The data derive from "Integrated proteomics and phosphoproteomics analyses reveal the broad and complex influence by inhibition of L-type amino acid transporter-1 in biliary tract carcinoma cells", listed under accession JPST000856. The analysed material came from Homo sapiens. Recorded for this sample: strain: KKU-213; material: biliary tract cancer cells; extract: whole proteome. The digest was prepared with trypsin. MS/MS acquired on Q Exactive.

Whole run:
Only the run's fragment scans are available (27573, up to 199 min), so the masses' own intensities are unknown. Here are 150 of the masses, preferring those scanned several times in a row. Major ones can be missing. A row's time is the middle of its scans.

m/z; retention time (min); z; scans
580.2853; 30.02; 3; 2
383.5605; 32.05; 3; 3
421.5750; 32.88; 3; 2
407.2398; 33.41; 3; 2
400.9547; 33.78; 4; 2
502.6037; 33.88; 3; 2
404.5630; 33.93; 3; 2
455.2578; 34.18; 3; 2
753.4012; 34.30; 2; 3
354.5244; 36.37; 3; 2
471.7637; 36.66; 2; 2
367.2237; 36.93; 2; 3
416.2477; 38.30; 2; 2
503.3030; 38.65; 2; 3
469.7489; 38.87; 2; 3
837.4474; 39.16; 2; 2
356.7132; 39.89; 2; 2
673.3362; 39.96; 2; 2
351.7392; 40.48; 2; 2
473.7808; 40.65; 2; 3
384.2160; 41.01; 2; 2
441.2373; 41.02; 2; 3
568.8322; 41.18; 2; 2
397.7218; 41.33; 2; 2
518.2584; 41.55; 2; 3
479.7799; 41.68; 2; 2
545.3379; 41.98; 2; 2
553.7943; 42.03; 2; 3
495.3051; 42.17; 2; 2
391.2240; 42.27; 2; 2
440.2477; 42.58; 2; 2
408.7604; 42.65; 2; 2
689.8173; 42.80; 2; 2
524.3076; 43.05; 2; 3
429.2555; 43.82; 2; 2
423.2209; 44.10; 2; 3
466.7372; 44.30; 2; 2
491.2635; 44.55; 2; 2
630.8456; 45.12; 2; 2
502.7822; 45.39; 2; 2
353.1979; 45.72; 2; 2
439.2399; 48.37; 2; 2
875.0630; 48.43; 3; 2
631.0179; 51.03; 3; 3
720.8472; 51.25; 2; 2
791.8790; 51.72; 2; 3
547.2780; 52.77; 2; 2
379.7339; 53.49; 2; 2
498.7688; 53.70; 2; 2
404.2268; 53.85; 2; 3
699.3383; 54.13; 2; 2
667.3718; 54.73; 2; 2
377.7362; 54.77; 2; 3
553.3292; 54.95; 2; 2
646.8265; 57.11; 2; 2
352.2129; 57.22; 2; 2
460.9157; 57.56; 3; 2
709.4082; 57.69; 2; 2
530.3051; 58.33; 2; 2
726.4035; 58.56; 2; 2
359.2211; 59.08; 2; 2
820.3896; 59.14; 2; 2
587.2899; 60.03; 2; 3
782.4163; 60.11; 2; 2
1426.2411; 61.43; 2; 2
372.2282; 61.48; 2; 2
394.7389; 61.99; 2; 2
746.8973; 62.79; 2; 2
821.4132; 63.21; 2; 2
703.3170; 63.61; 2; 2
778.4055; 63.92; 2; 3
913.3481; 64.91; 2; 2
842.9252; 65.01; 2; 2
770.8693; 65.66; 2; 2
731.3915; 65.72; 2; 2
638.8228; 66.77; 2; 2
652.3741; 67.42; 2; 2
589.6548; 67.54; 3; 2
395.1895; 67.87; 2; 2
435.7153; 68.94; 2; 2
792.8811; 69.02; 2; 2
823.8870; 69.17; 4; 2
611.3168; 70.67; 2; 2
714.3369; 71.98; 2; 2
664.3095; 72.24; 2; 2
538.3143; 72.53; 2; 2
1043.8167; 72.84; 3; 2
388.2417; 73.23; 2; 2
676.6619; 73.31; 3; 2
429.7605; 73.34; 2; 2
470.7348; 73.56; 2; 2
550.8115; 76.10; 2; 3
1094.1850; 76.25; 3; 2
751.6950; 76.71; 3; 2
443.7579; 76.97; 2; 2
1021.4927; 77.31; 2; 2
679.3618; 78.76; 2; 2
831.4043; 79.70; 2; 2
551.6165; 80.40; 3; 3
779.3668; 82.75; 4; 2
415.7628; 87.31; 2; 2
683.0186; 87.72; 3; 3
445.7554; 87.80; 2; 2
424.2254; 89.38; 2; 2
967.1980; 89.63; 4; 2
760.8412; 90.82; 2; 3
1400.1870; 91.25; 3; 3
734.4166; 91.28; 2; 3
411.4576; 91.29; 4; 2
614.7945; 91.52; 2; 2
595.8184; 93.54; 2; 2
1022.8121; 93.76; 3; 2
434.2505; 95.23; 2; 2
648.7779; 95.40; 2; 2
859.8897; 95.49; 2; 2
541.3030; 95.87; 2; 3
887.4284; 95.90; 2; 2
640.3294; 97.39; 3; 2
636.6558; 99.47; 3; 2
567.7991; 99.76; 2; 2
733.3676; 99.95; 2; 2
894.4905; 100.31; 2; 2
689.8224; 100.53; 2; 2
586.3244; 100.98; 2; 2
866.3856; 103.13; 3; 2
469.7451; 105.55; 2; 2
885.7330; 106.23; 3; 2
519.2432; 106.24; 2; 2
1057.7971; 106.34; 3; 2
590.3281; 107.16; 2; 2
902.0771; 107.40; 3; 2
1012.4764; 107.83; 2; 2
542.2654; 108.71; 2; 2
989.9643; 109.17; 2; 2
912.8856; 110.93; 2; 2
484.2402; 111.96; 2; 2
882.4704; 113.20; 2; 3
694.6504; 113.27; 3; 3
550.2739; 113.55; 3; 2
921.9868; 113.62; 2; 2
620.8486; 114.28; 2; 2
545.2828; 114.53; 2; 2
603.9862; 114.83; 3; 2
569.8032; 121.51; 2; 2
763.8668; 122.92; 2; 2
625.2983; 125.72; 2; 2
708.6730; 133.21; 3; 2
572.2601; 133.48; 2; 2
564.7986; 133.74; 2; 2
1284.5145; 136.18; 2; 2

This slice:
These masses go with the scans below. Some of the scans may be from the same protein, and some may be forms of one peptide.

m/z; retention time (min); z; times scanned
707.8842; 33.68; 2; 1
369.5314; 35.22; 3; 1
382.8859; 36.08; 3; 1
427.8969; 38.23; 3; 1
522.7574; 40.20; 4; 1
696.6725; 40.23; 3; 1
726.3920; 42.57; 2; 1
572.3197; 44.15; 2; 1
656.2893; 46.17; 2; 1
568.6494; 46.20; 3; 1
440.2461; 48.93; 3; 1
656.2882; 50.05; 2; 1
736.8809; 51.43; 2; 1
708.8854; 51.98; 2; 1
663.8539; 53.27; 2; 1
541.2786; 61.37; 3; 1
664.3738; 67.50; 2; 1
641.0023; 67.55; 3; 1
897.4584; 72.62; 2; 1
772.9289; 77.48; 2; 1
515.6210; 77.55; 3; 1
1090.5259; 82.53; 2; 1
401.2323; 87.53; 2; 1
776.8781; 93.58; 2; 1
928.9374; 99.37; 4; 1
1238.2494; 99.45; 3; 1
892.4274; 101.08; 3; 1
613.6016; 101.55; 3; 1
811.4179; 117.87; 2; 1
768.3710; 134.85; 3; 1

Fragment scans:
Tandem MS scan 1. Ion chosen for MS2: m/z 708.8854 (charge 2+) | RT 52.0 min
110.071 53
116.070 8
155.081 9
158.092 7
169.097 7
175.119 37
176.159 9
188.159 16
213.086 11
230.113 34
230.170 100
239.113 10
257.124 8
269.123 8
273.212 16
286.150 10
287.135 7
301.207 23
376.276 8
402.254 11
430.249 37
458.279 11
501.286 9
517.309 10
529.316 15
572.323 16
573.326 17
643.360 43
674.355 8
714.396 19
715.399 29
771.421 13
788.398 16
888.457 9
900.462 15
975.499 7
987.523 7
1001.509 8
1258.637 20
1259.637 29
Interpretation: (+229.16)-AEVNQETIQR
Match confidence: almost certain
Source protein: SS18-like protein 2 (SS18L2, Q9UHA2)
Fragment assignments: tag ion (230.170), b(4) (643.360), y(1) (175.119), b(2) (430.249), b(1) (301.207), a(1) (273.212), b(3) (529.316), b(6) (900.462), b(5) (771.421), a(2) (402.254), y(4) (517.309), y(2)-NH3 (286.150), y(7) (888.457), b(7) (1001.509), y(1)-NH3 (158.092), y(8) (987.523)

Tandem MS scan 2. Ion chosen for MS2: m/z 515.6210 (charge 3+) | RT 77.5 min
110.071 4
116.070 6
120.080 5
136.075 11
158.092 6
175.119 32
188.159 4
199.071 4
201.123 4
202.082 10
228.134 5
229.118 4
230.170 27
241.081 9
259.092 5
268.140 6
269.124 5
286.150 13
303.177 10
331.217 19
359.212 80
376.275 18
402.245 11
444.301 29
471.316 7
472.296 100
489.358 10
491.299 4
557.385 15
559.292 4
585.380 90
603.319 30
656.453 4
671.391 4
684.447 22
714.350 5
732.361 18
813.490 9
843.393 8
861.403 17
Interpretation: (+229.16)-EILVEESNVQR
Match confidence: almost certain
Source protein: Serine/threonine-protein phosphatase 4 catalytic subunit (PPP4C, P60510)
Fragment assignments: b(2) (472.296), b(3) (585.380), b(1) (359.212), y(1) (175.119), y(5) (603.319), a(2) (444.301), tag ion (230.170), b(4) (684.447), a(1) (331.217), y(6) (732.361), y(7) (861.403), a(3) (557.385), y(2)-NH3 (286.150), y(3) (402.245), y(2) (303.177), internal SN (202.082), b(5) (813.490), internal EE-H2O (241.081), y(7)-H2O (843.393), y(1)-NH3 (158.092), y(6)-H2O (714.350), internal VQ (228.134), internal EE (259.092), a(4) (656.453), internal VE-CO (201.123), internal VE (229.118)

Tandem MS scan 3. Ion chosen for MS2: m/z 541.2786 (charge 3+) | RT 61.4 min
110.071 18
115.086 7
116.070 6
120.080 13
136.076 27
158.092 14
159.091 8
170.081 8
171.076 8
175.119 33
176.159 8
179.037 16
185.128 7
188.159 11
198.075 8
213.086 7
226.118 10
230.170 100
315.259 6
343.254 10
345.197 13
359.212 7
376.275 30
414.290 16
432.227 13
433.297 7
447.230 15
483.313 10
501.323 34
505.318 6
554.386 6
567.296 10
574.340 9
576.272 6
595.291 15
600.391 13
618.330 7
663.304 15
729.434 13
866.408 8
Interpretation: (+229.16)-IASVETESEGSQR
Match confidence: almost certain
Source protein: Isoform 3 of Formin-1 (FMN1, Q68DA7-3)
Fragment assignments: tag ion (230.170), b(3) (501.323), y(1) (175.119), b(2) (414.290), y(6) (663.304), y(4) (447.230), y(1)-NH3 (158.092), b(4) (600.391), b(5) (729.434), b(1) (343.254), b(3)-H2O (483.313), a(1) (315.259), y(5) (576.272)

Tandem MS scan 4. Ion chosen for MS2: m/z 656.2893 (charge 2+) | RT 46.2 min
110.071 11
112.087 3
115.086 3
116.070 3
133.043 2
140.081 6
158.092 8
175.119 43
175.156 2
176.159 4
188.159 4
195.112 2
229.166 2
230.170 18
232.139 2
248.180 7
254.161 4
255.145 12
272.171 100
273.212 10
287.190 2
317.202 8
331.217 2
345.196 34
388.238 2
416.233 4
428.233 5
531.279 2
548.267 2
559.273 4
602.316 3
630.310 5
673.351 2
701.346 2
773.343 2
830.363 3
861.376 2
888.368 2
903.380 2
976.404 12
Interpretation: not identified

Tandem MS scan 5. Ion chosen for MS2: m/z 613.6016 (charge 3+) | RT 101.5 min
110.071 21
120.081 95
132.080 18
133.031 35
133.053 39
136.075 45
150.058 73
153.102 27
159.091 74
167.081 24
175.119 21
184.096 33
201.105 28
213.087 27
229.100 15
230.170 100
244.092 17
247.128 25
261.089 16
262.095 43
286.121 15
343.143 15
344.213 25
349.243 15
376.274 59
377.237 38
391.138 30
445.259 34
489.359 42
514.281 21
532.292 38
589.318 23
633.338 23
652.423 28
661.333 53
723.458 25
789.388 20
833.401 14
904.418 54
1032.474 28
Interpretation: (+229.16)-NTSEQDQPMGGWEM
Match confidence: almost certain
Source protein: Lamin-B1 (LMNB1, P20700)
Fragment assignments: tag ion (230.170), imm(W) (159.091), y(1) (150.058), b(6) (904.418), b(4) (661.333), b(3) (532.292), b(2) (445.259), b(7) (1032.474), b(1) (344.213), a(4) (633.338), b(3)-H2O (514.281), b(5) (789.388), y(2)-H2O (261.089), internal PMGG (343.143), internal PMG (286.121)

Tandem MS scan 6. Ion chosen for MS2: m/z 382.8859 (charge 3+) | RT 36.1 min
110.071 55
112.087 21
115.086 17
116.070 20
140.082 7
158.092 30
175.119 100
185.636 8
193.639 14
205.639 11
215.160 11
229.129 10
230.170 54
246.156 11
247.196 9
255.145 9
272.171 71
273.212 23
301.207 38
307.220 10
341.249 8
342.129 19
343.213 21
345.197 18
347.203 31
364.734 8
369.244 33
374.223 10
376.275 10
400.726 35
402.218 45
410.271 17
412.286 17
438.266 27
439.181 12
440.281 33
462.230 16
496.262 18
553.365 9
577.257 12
Interpretation: (+229.16)-RALDDTAR
Match confidence: almost certain
Source protein: Lamin-B1 (LMNB1, P20700)
Fragment assignments: y(1) (175.119), tag ion (230.170), b(5) 2+ (400.726), b(2)-NH3 (440.281), y(3) (347.203), y(1)-NH3 (158.092), b(4) 2+ (343.213), imm(R-NH3) (112.087), y(4) (462.230), b(1) 2+ (193.639), y(5) (577.257), y(2) (246.156), y(2)-NH3 (229.129), b(3)-NH3 (553.365)

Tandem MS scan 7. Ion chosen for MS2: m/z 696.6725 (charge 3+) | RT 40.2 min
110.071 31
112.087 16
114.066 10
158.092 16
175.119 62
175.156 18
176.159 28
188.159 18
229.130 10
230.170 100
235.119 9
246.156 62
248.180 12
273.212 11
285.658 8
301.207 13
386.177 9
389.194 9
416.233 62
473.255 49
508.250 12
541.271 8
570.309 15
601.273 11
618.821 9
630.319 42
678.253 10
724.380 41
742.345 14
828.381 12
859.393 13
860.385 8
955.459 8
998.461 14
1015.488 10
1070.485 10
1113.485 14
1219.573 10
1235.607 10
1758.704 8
Interpretation: (+229.16)-ADGPPGPHDGGDRPSAEAR
Match confidence: almost certain
Source protein: TBC1 domain family member 10B (TBC1D10B, Q4KMP7)
Fragment assignments: tag ion (230.170), y(1) (175.119), b(2) (416.233), y(2) (246.156), b(3) (473.255), y(6) (630.319), b(6) (724.380), imm(H) (110.071), y(1)-NH3 (158.092), imm(R-NH3) (112.087), b(4) (570.309), y(10)-NH3 (998.461), y(11)-NH3 (1113.485), b(1) (301.207), y(10) 2+ (508.250), y(17)-NH3 2+ (828.381), internal PPGPHD (601.273), a(1) (273.212), y(2)-NH3 (229.130), y(10) (1015.488), internal PH (235.119), internal GGDR (386.177), internal PGPH (389.194)

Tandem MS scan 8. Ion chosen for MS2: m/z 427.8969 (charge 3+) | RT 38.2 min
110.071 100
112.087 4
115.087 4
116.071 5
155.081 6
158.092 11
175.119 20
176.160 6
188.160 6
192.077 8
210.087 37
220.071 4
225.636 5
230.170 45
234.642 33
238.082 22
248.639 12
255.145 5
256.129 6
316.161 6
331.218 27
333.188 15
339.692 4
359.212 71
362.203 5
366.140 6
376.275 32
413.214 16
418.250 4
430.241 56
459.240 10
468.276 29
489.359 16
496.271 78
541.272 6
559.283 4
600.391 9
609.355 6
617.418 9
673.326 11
Interpretation: (+229.16)-EHLNEPGTR
Match confidence: almost certain
Source protein: Phospholipase A-2-activating protein (PLAA, Q9Y263)
Fragment assignments: imm(H) (110.071), b(2) (496.271), b(1) (359.212), y(4) (430.241), tag ion (230.170), a(2) (468.276), a(1) (331.218), y(1) (175.119), y(4)-NH3 (413.214), y(3) (333.188), b(2) 2+ (248.639), y(6) (673.326), y(1)-NH3 (158.092), y(5)-H2O (541.272), internal PGT (256.129), internal PG (155.081), y(3)-NH3 (316.161), b(3) (609.355), b(4) 2+ (362.203), y(5) (559.283), imm(R-NH3) (112.087)

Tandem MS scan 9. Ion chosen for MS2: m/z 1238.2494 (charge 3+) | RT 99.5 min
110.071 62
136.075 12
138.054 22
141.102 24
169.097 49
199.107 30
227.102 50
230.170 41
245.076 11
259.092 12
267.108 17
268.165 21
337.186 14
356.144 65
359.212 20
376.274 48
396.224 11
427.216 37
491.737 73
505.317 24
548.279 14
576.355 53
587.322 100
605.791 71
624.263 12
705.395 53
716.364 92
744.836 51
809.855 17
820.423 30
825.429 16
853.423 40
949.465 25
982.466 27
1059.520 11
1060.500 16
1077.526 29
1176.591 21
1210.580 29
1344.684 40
Interpretation: (+229.16)-ELDEHELDYDEEVPEEPAPAVQEDEAEK(+229.16)
Match confidence: almost certain
Source protein: Zinc finger CCCH domain-containing protein 18 (ZC3H18, Q86VM9)
Fragment assignments: b(3) (587.322), b(4) (716.364), b(6) 2+ (491.737), b(8) 2+ (605.791), internal PEE (356.144), imm(H) (110.071), y(3) (576.355), y(4) (705.395), b(10) 2+ (744.836), internal PE (227.102), internal PA (169.097), y(1) (376.274), tag ion (230.170), y(10) (1344.684), b(5) (853.423), b(5) 2+ (427.216), y(5) (820.423), internal PE-CO (199.107), y(7) (1077.526), b(8) (1210.580), b(6) (982.466), y(6) (949.465), internal PA-CO (141.102), y(2) (505.317), internal PAV (268.165), y(8) (1176.591), b(1) (359.212), internal EH (267.108), y(7)-NH3 (1060.500), a(5) (825.429), internal PAPA (337.186), b(7) 2+ (548.279), imm(Y) (136.075), internal EE (259.092), internal PAVQ (396.224), internal DE (245.076), y(7)-H2O (1059.520)

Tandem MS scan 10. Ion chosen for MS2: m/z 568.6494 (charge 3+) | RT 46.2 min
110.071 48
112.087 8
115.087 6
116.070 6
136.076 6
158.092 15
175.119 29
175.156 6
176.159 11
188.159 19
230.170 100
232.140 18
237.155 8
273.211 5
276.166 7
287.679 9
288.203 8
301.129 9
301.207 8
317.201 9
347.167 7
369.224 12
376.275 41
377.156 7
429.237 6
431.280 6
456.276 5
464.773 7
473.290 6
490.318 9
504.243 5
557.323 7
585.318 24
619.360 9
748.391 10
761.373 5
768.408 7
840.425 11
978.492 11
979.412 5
Interpretation: (+229.16)-SREPTGVEENK(+229.16)
Match confidence: almost certain
Source protein: E3 ubiquitin-protein ligase RBBP6 (RBBP6, Q7Z6E9)
Fragment assignments: tag ion (230.170), y(1) (376.275), b(3)-NH3 (585.318), y(2) (490.318), y(3) (619.360), b(1) (317.201), b(2) 2+ (237.155), imm(R-NH3) (112.087), b(6) 2+ (429.237), y(2)-NH3 (473.290), b(2)-NH3 (456.276)

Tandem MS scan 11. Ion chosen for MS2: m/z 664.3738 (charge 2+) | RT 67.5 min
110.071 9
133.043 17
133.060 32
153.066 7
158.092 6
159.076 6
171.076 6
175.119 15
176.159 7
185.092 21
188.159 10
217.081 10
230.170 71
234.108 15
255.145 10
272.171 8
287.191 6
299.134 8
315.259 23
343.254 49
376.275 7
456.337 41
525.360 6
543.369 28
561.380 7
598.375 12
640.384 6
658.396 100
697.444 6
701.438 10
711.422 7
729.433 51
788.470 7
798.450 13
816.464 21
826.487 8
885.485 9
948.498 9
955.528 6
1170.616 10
Interpretation: (+229.16)-GPLTVEETPR
Match confidence: highly likely
Source protein: Mediator of DNA damage checkpoint protein 1 (MDC1, Q14676)
Fragment assignments: tag ion (230.170), y(1) (175.119), b(4) (598.375), y(2)-NH3 (255.145), y(2) (272.171), b(6) (826.487), b(1) (287.191), y(1)-NH3 (158.092), b(7) (955.528), b(5) (697.444)

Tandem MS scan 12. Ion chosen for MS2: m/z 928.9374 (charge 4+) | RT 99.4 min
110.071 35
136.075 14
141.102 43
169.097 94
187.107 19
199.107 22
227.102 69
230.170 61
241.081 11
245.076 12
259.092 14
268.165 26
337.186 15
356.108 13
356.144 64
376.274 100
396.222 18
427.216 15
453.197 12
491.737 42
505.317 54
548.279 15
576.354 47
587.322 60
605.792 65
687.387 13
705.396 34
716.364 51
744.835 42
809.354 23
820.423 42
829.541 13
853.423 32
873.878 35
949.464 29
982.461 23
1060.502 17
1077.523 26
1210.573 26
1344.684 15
Same neutral mass as scan 9, at another charge and at about the same time. Shared peaks include scan 9's y(1), y(2), y(3), y(4), y(5), y(6), y(7) and y(10).
Interpretation: (+229.16)-ELDEHELDYDEEVPEEPAPAVQEDEAEK(+229.16)
Match confidence: almost certain
Source protein: Zinc finger CCCH domain-containing protein 18 (ZC3H18, Q86VM9)
Fragment assignments: y(1) (376.274), internal PA (169.097), internal PE (227.102), b(8) 2+ (605.792), internal PEE (356.144), tag ion (230.170), b(3) (587.322), y(2) (505.317), b(4) (716.364), y(3) (576.354), internal PA-CO (141.102), b(6) 2+ (491.737), b(10) 2+ (744.835), y(5) (820.423), b(12) 2+ (873.878), imm(H) (110.071), y(4) (705.396), b(5) (853.423), y(6) (949.464), internal PAV (268.165), b(8) (1210.573), y(7) (1077.523), b(11) 2+ (809.354), b(6) (982.461), internal PE-CO (199.107), internal PAVQ (396.222), y(7)-NH3 (1060.502), b(5) 2+ (427.216), b(7) 2+ (548.279), y(10) (1344.684), internal PAPA (337.186), imm(Y) (136.075), internal EE (259.092), y(4)-H2O (687.387), internal DE (245.076), internal PEEP (453.197), internal EE-H2O (241.081)

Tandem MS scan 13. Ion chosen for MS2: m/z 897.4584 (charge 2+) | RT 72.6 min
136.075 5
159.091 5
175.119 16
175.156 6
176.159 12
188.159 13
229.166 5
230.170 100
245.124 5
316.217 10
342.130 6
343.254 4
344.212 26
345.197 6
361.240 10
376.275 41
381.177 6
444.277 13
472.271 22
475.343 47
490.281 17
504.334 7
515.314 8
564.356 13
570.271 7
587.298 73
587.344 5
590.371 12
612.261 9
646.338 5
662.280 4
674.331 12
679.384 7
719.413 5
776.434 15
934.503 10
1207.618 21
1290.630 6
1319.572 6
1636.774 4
Interpretation: (+229.16)-NQN(+0.98)SWGTGEDVK(+229.16)
Match confidence: almost certain
Source protein: Lamin-B1 (LMNB1, P20700)
Fragment assignments: tag ion (230.170), b(3) (587.298), y(2) (475.343), y(1) (376.275), b(1) (344.212), b(2) (472.271), y(9) (1207.618), y(5) (776.434), a(2) (444.277), y(3) (590.371), b(4) (674.331), a(1) (316.217), y(7) (934.503), b(3)-NH3 (570.271), b(10) (1319.572), y(4) (719.413), a(4) (646.338), imm(W) (159.091)

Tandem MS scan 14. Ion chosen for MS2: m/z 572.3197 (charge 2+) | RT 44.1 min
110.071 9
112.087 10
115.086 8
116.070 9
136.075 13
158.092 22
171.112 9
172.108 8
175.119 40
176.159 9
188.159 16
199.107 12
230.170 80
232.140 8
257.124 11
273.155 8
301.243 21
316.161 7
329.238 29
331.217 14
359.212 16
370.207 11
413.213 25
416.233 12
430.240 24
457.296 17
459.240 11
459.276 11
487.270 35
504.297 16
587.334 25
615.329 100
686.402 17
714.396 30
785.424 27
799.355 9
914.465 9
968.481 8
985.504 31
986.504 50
Interpretation: (+229.16)-EGAQVPTGR
Match confidence: almost certain
Source protein: Mediator of DNA damage checkpoint protein 1 (MDC1, Q14676)
Fragment assignments: b(4) (615.329), tag ion (230.170), y(1) (175.119), b(3) (487.270), b(5) (714.396), y(8) (785.424), y(4)-NH3 (413.213), a(4) (587.334), y(4) (430.240), y(1)-NH3 (158.092), a(5) (686.402), b(1) (359.212), a(1) (331.217), b(2) (416.233), internal PT (199.107), a(3) (459.276), internal GAQ (257.124), imm(R-NH3) (112.087), internal PT-CO (171.112), y(2) (232.140), y(3)-NH3 (316.161)

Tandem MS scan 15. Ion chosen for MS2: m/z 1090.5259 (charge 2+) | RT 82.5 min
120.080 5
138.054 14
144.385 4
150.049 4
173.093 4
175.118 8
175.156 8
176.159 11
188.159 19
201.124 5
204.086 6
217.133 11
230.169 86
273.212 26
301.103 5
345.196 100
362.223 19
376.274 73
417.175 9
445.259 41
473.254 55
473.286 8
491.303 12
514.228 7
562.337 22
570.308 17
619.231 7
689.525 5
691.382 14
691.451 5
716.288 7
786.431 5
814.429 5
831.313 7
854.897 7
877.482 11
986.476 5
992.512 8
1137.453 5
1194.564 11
Interpretation: (+229.16)-DQPPFGDSDDSVEADK(+229.16)
Match confidence: almost certain
Source protein: Mediator of DNA damage checkpoint protein 1 (MDC1, Q14676)
Fragment assignments: b(1) (345.196), tag ion (230.169), y(1) (376.274), b(2) (473.254), a(2) (445.259), y(3) (562.337), b(3) (570.308), y(4) (691.382), y(2) (491.303), y(6) (877.482), y(9) (1194.564), internal PFGD (417.175), y(2)-H2O (473.286), y(7) (992.512), internal PFGDSD (619.231), internal PPFGD (514.228), b(7) (986.476), imm(F) (120.080), b(5) (814.429), a(5) (786.431)

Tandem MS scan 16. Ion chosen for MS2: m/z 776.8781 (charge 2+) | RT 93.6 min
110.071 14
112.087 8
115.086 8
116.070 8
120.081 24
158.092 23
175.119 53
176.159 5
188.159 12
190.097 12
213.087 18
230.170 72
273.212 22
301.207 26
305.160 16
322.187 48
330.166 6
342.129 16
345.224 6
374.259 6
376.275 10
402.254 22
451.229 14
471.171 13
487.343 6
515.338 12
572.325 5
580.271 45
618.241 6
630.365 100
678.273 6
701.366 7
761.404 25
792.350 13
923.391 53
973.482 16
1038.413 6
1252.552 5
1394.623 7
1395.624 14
Interpretation: (+229.16)-ATLDMPDEEFR
Match confidence: almost certain
Source protein: UPF0488 protein C8orf33 (C8orf33, Q9H7E9)
Fragment assignments: b(4) (630.365), tag ion (230.170), y(1) (175.119), y(7) (923.391), y(2) (322.187), y(4) (580.271), b(1) (301.207), b(5) (761.404), imm(F) (120.081), y(1)-NH3 (158.092), b(2) (402.254), a(1) (273.212), internal PD (213.087), internal PDE (342.129), y(2)-NH3 (305.160), b(7) (973.482), y(3) (451.229), internal PDEE (471.171), y(6) (792.350), b(3) (515.338), imm(R-NH3) (112.087), internal TLD (330.166), a(2) (374.259), a(3) (487.343), y(8) (1038.413), internal PDEEF (618.241), y(5)-NH3 (678.273), y(10) (1252.552)

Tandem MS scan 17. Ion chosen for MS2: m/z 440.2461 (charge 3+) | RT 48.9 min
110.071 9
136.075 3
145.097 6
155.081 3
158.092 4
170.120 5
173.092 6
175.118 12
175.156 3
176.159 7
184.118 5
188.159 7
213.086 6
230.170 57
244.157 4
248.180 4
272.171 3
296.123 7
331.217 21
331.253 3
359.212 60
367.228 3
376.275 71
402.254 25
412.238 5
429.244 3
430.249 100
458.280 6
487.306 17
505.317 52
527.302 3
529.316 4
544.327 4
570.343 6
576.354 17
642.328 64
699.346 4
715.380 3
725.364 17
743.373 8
Interpretation: (+229.16)-EAPDTAEK(+229.16)
Match confidence: almost certain
Source protein: Coiled-coil domain-containing protein 124 (CCDC124, Q96CT7)
Fragment assignments: b(2) (430.249), y(1) (376.275), b(4) (642.328), b(1) (359.212), tag ion (230.170), y(2) (505.317), a(2) (402.254), a(1) (331.217), y(2)-H2O (487.306), y(3) (576.354), b(5)-H2O (725.364), b(5) (743.373), internal TA (173.092), internal PD (213.086), internal TA-CO (145.097), b(2)-H2O (412.238), y(2)-H2O 2+ (244.157), a(5) (715.380), b(3) (527.302), internal TA-H2O (155.081)

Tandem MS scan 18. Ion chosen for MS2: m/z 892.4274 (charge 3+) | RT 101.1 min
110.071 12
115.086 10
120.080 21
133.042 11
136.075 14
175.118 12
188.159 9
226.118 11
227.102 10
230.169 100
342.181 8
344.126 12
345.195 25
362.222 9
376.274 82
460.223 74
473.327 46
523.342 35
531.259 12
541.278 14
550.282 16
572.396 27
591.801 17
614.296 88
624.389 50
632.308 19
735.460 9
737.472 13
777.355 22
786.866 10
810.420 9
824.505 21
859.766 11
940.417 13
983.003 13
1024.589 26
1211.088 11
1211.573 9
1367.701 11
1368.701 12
Interpretation: (+229.16)-DDAT(+79.97)PVRDEPMDAESITFK(+229.16)
Match confidence: almost certain
Source protein: E3 ubiquitin-protein ligase RBBP6 (RBBP6, Q7Z6E9)
Fragment assignments: tag ion (230.169), b(4)-H3PO4 (614.296), y(1) (376.274), b(2) (460.223), y(3) (624.389), y(2) (523.342), y(7) (1024.589), b(1) (345.195), b(12)-H3PO4 2+ (777.355), y(5) (824.505), imm(F) (120.080), b(8)-H3PO4 2+ (541.278), y(4) (737.472), internal PMD (344.126), b(3) (531.259), y(10) iso1 (1368.701), precursor-H3PO4 3+ (859.766), y(10) (1367.701), internal EP (227.102), b(6)-H3PO4 (810.420)

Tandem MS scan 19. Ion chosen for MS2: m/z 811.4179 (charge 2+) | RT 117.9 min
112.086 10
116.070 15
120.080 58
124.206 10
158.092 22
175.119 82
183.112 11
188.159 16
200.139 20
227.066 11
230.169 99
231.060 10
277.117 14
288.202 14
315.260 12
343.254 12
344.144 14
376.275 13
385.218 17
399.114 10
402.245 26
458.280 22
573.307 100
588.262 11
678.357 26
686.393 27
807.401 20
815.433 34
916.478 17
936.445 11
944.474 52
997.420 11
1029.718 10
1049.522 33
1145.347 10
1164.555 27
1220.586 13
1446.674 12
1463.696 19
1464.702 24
Interpretation: (+229.16)-LDDIEEFENIR
Match confidence: almost certain
Source protein: Anaphase-promoting complex subunit CDC26 (CDC26, Q8NHZ8)
Fragment assignments: b(3) (573.307), tag ion (230.169), y(1) (175.119), imm(F) (120.080), b(6) (944.474), b(5) (815.433), y(8) (1049.522), b(4) (686.393), y(9) (1164.555), y(3) (402.245), y(5) (678.357), y(1)-NH3 (158.092), b(2) (458.280), y(6) (807.401), a(6) (916.478), y(3)-NH3 (385.218), internal DDI (344.144), y(2) (288.202), internal EF (277.117), b(8) (1220.586), b(1) (343.254), a(1) (315.260), y(7) (936.445), internal DD (231.060), imm(R-NH3) (112.086)

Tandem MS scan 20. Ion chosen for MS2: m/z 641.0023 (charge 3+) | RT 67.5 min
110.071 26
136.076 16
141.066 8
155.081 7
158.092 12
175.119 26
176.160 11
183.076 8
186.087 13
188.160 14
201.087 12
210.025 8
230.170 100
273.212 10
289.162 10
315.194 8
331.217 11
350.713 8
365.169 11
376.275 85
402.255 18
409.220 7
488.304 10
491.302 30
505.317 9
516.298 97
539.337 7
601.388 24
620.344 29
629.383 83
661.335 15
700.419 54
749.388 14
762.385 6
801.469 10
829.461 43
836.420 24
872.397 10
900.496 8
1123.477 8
Interpretation: (+229.16)-TANLAEANASEEDK(+229.16)
Match confidence: almost certain
Source protein: E3 ubiquitin-protein ligase RBBP6 (RBBP6, Q7Z6E9)
Fragment assignments: tag ion (230.170), b(3) (516.298), y(1) (376.275), b(4) (629.383), b(5) (700.419), b(6) (829.461), y(2) (491.302), y(3) (620.344), a(4) (601.388), y(5) (836.420), b(2) (402.255), y(4) (749.388), internal AN (186.087), internal AN-CO (158.092), internal AE (201.087), b(1) (331.217), a(3) (488.304), a(6) (801.469), b(7) (900.496), internal AE-H2O (183.076)

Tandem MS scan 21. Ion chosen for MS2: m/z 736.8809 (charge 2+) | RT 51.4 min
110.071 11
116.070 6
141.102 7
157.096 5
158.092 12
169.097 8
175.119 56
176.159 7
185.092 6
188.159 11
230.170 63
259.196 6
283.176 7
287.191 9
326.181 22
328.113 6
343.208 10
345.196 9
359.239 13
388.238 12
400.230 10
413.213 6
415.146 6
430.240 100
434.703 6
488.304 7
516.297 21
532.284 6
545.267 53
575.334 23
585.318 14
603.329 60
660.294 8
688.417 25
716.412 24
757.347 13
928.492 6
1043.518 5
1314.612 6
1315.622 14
Interpretation: (+229.16)-GTQSIPN(+0.98)DSPAR
Match confidence: almost certain
Source protein: Coordinator of PRMT5 and differentiation stimulator (COPRS, Q9NQ92)
Fragment assignments: y(4) (430.240), tag ion (230.170), b(4) (603.329), y(1) (175.119), y(5) (545.267), a(5) (688.417), b(5) (716.412), a(4) (575.334), y(3)-NH3 (326.181), b(3) (516.297), b(4)-H2O (585.318), y(7) (757.347), b(2) (388.238), y(1)-NH3 (158.092), y(3) (343.208), b(1) (287.191), internal PA (169.097), y(6) (660.294), internal PA-CO (141.102), a(3) (488.304), internal PN(+0.98)DS (415.146), y(4)-NH3 (413.213), b(7) (928.492), internal PN(+0.98)D (328.113), internal SP (185.092), a(1) (259.196), b(8) (1043.518), internal SP-CO (157.096)

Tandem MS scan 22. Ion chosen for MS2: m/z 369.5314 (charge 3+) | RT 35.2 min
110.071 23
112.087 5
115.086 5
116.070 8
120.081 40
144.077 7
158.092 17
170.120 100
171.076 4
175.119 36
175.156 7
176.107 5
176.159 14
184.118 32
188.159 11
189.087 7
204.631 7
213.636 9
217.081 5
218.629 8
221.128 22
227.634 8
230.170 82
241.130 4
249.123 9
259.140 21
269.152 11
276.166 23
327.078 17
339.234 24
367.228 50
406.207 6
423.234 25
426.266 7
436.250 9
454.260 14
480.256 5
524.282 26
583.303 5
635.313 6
Interpretation: (+229.16)-HSETFTR
Match confidence: almost certain
Source protein: COP9 signalosome complex subunit 3 (COPS3, Q9UNS2)
Fragment assignments: tag ion (230.170), b(1) (367.228), imm(F) (120.081), y(1) (175.119), b(1) 2+ (184.118), y(4) (524.282), y(3) (423.234), a(1) (339.234), imm(H) (110.071), y(2) (276.166), internal TF-CO (221.128), y(2)-NH3 (259.140), y(1)-NH3 (158.092), b(2) (454.260), internal TF (249.123), b(2)-H2O (436.250), b(2) 2+ (227.634), b(2)-H2O 2+ (218.629), internal SE-CO (189.087), a(2) (426.266), y(5)-H2O (635.313), y(3)-NH3 (406.207), internal SE (217.081), b(3) (583.303), imm(R-NH3) (112.087)

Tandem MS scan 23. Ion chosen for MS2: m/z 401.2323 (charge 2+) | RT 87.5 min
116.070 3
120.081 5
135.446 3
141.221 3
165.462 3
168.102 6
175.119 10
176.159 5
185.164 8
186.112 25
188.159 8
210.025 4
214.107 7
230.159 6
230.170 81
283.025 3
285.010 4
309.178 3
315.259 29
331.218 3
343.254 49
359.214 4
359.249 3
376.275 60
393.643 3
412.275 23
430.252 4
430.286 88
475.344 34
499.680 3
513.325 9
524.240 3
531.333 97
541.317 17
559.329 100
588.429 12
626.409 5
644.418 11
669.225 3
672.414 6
Interpretation: no reliable match

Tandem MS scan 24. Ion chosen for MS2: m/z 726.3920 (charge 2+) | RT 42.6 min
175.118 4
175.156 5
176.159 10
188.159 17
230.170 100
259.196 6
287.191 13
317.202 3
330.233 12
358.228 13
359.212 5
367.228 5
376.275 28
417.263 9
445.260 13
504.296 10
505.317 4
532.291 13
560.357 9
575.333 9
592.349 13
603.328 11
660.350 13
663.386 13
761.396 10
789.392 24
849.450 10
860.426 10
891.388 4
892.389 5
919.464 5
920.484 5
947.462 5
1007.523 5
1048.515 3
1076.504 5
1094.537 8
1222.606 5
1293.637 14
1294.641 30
Interpretation: (+229.16)-GASSAGEASEK(+229.16)
Match confidence: almost certain
Source protein: Splicing regulator ARVCF (ARVCF, O00192)
Fragment assignments: tag ion (230.170), y(1) (376.275), b(7) (789.392), b(2) (358.228), b(1) (287.191), y(4) (663.386), b(3) (445.260), b(6) (660.350), b(4) (532.291), y(3) (592.349), a(2) (330.233), b(5) (603.328), y(6) (849.450), a(4) (504.296), b(8) (860.426), a(7) (761.396), a(5) (575.333), a(3) (417.263), a(1) (259.196), y(8) (1007.523), b(9) (947.462), b(10) (1076.504), y(7) (920.484), a(9) (919.464), y(2) (505.317), a(10) (1048.515)

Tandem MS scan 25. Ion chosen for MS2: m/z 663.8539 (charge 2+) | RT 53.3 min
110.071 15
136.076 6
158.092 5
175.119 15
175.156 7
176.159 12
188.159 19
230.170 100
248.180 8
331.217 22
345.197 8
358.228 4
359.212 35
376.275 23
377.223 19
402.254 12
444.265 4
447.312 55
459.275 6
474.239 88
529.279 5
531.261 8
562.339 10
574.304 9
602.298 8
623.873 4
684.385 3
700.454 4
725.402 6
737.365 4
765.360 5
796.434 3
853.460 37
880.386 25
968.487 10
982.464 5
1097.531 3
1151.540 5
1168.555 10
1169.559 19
Interpretation: (+229.16)-EN(+0.98)GAYDAK(+229.16)
Match confidence: almost certain
Source protein: COP9 signalosome complex subunit 3 (COPS3, Q9UNS2)
Fragment assignments: tag ion (230.170), b(2) (474.239), y(2) (447.312), y(6) (853.460), b(1) (359.212), b(6) (880.386), y(1) (376.275), a(1) (331.217), y(3) (562.339), y(7) (968.487), a(4) (574.304), b(3) (531.261), b(4) (602.298), imm(Y) (136.076), y(4) (725.402), b(5) (765.360), a(5) (737.365), y(5) (796.434)

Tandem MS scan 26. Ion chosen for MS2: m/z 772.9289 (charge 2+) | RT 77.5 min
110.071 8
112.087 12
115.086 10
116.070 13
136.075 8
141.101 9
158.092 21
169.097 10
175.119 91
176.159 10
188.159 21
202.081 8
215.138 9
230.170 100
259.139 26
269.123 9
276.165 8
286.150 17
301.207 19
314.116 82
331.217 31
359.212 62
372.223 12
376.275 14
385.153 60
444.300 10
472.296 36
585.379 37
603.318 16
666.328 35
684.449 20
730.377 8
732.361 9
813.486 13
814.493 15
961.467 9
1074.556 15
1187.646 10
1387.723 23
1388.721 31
Same neutral mass as scan 2, at another charge and at about the same time. Recurring here: that scan's b(1), b(2), b(3), b(4), b(5), y(1), y(5) and y(6).
Interpretation: (+229.16)-EILVEESNVQR
Match confidence: almost certain
Source protein: Serine/threonine-protein phosphatase 4 catalytic subunit (PPP4C, P60510)
Fragment assignments: tag ion (230.170), y(1) (175.119), b(1) (359.212), b(3) (585.379), b(2) (472.296), a(1) (331.217), y(1)-NH3 (158.092), b(4) (684.449), y(2)-NH3 (286.150), y(5) (603.318), b(5) (813.486), imm(R-NH3) (112.087), a(2) (444.300), y(6) (732.361)

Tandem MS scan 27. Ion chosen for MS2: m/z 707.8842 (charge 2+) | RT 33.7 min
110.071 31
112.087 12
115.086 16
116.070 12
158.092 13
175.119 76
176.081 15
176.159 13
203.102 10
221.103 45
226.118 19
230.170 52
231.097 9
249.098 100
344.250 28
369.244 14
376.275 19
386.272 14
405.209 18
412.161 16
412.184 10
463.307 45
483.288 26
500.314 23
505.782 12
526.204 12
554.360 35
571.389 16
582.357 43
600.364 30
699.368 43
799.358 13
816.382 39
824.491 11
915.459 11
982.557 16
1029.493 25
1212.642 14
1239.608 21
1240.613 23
Interpretation: (+229.16)-RNVPQGETER
Match confidence: almost certain
Source protein: E3 ubiquitin-protein ligase RBBP6 (RBBP6, Q7Z6E9)
Fragment assignments: y(1) (175.119), tag ion (230.170), b(3)-NH3 (582.357), precursor-NH3 2+ (699.368), y(7) (816.382), b(2)-NH3 (483.288), y(9) (1029.493), b(2) (500.314), y(3) (405.209), a(3) (571.389), b(1) (386.272), y(7)-NH3 (799.358), y(1)-NH3 (158.092), b(7) 2+ (505.782), imm(R-NH3) (112.087), y(8) (915.459), b(5) (824.491), internal PQGE (412.184)

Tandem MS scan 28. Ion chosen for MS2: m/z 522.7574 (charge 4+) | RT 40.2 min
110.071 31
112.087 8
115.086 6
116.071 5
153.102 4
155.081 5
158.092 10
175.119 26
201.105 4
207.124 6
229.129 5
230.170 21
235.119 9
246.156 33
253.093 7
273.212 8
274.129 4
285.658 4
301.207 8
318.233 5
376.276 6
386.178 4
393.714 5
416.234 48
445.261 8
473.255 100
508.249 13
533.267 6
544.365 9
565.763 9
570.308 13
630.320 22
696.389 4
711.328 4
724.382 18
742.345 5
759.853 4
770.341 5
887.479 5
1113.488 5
Same neutral mass as scan 7, in a different charge state and at about the same time. The peaks in common include that scan's b(2), b(3), b(4), b(6), y(1), y(2), y(6) and y(10) 2+.
Interpretation: (+229.16)-ADGPPGPHDGGDRPSAEAR
Match confidence: almost certain
Source protein: TBC1 domain family member 10B (TBC1D10B, Q4KMP7)
Fragment assignments: b(3) (473.255), b(2) (416.234), y(2) (246.156), imm(H) (110.071), y(1) (175.119), y(6) (630.320), tag ion (230.170), b(6) (724.382), y(10) 2+ (508.249), b(4) (570.308), y(1)-NH3 (158.092), y(11) 2+ (565.763), internal PH (235.119), b(1) (301.207), imm(R-NH3) (112.087), a(3) (445.261), a(1) (273.212), internal HD (253.093), y(5) (533.267), internal PH-CO (207.124), y(7) 2+ (393.714), y(2)-NH3 (229.129), internal GP (155.081), y(11)-NH3 (1113.488), y(14) 2+ (711.328), a(6) (696.389), y(15) 2+ (759.853), internal GGDR (386.178)

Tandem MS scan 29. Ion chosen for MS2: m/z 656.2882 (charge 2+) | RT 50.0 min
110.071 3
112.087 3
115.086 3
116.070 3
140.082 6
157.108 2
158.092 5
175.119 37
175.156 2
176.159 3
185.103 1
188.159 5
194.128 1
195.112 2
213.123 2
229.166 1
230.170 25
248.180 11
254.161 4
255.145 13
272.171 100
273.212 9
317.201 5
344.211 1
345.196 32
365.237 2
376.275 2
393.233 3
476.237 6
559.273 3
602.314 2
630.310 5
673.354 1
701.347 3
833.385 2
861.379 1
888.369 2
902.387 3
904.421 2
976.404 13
Interpretation: (+229.16)-N(+0.98)MM(+15.99)AAC(+57.02)DPR
Match confidence: highly likely
Source protein: Tubulin beta-4B chain (TUBB4B, P68371) (or a close relative)
Fragment assignments: y(2) (272.171), y(1) (175.119), b(1) (345.196), tag ion (230.170), y(2)-NH3 (255.145), b(7)-CH4SO (976.404), b(2) (476.237), y(1)-NH3 (158.092), a(1) (317.201), b(4)-CH4SO (630.310), y(2)-H2O (254.161), b(3)-CH4SO (559.273), imm(R-NH3) (112.087), b(5)-CH4SO (701.347), y(1)-H2O (157.108), b(6)-CH4SO (861.379)

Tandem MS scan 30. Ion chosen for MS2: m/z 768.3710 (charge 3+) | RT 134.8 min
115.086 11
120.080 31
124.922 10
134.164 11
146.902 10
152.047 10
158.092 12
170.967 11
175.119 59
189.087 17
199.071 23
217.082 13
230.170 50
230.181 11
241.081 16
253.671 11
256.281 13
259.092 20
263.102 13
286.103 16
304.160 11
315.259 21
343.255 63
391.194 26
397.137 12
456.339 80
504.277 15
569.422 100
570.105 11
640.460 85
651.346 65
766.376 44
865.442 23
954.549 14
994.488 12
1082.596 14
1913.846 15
Interpretation: (+229.16)-LLLAEDS(+79.97)EEEVDFLSER
Match confidence: almost certain
Source protein: Mediator of DNA damage checkpoint protein 1 (MDC1, Q14676)
Fragment assignments: b(3) (569.422), b(4) (640.460), b(2) (456.339), y(5) (651.346), b(1) (343.255), y(1) (175.119), tag ion (230.170), y(6) (766.376), imm(F) (120.080), y(3) (391.194), internal SE-H2O (199.071), y(7) (865.442), a(1) (315.259), internal EE (259.092), internal SE-CO (189.087), internal EE-H2O (241.081), y(4) (504.277), b(8)-H3PO4 (1082.596), internal DF (263.102), internal SE (217.082), y(1)-NH3 (158.092), y(8) (994.488), y(2) (304.160)

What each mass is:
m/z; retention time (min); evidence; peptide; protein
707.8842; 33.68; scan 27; (+229.16)-RNVPQGETER; RBBP6
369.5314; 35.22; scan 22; (+229.16)-HSETFTR; COPS3
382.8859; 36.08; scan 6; (+229.16)-RALDDTAR; LMNB1
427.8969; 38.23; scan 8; (+229.16)-EHLNEPGTR; PLAA
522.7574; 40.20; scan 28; (+229.16)-ADGPPGPHDGGDRPSAEAR; TBC1D10B
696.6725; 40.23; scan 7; (+229.16)-ADGPPGPHDGGDRPSAEAR; TBC1D10B
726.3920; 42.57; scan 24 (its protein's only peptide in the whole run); (+229.16)-GASSAGEASEK(+229.16); ARVCF (rests on one peptide)
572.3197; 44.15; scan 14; (+229.16)-EGAQVPTGR; MDC1
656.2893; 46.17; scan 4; no label; -
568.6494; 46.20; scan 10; (+229.16)-SREPTGVEENK(+229.16); RBBP6
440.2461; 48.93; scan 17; (+229.16)-EAPDTAEK(+229.16); CCDC124
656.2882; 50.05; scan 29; (+229.16)-N(+0.98)MM(+15.99)AAC(+57.02)DPR; TUBB4B (or a close relative)
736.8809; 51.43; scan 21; (+229.16)-GTQSIPN(+0.98)DSPAR; COPRS
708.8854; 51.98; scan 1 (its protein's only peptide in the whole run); (+229.16)-AEVNQETIQR; SS18L2 (rests on one peptide)
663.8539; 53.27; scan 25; (+229.16)-EN(+0.98)GAYDAK(+229.16); COPS3
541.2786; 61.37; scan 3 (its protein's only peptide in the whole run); (+229.16)-IASVETESEGSQR; FMN1 (rests on one peptide)
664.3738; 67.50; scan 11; (+229.16)-GPLTVEETPR; MDC1
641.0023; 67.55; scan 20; (+229.16)-TANLAEANASEEDK(+229.16); RBBP6
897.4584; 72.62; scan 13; (+229.16)-NQN(+0.98)SWGTGEDVK(+229.16); LMNB1
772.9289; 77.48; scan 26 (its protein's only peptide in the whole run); (+229.16)-EILVEESNVQR; PPP4C (rests on one peptide)
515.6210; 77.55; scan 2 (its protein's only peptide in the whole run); (+229.16)-EILVEESNVQR; PPP4C (rests on one peptide)
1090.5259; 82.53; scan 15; (+229.16)-DQPPFGDSDDSVEADK(+229.16); MDC1
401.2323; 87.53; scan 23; no label; -
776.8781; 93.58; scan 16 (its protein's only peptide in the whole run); (+229.16)-ATLDMPDEEFR; C8orf33 (rests on one peptide)
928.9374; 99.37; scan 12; (+229.16)-ELDEHELDYDEEVPEEPAPAVQEDEAEK(+229.16); ZC3H18
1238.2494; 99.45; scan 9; (+229.16)-ELDEHELDYDEEVPEEPAPAVQEDEAEK(+229.16); ZC3H18
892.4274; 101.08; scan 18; (+229.16)-DDAT(+79.97)PVRDEPMDAESITFK(+229.16); RBBP6
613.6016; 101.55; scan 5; (+229.16)-NTSEQDQPMGGWEM; LMNB1
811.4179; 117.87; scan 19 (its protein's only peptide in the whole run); (+229.16)-LDDIEEFENIR; CDC26 (rests on one peptide)
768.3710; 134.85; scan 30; (+229.16)-LLLAEDS(+79.97)EEEVDFLSER; MDC1

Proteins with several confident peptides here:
- Scans 5, 6 and 13: 3 peptides of Lamin-B1 (LMNB1, P20700). These scans cover residues 91-98, 458-471 and 517-528 of its 586 residues.
- Scans 10, 18, 20 and 27: 4 peptides of E3 ubiquitin-protein ligase RBBP6 (RBBP6, Q7Z6E9). These scans cover residues 117-130, 784-793, 960-970 and 981-999 of its 1792 residues.
- Scans 11, 14, 15 and 30: 4 peptides of Mediator of DNA damage checkpoint protein 1 (MDC1, Q14676). These scans cover residues 143-152, 162-178, 488-503 and 664-672 of its 2089 residues.
- Scans 22 and 25: 2 peptides of COP9 signalosome complex subunit 3 (COPS3, Q9UNS2). These scans cover residues 172-179 and 282-288 of its 423 residues.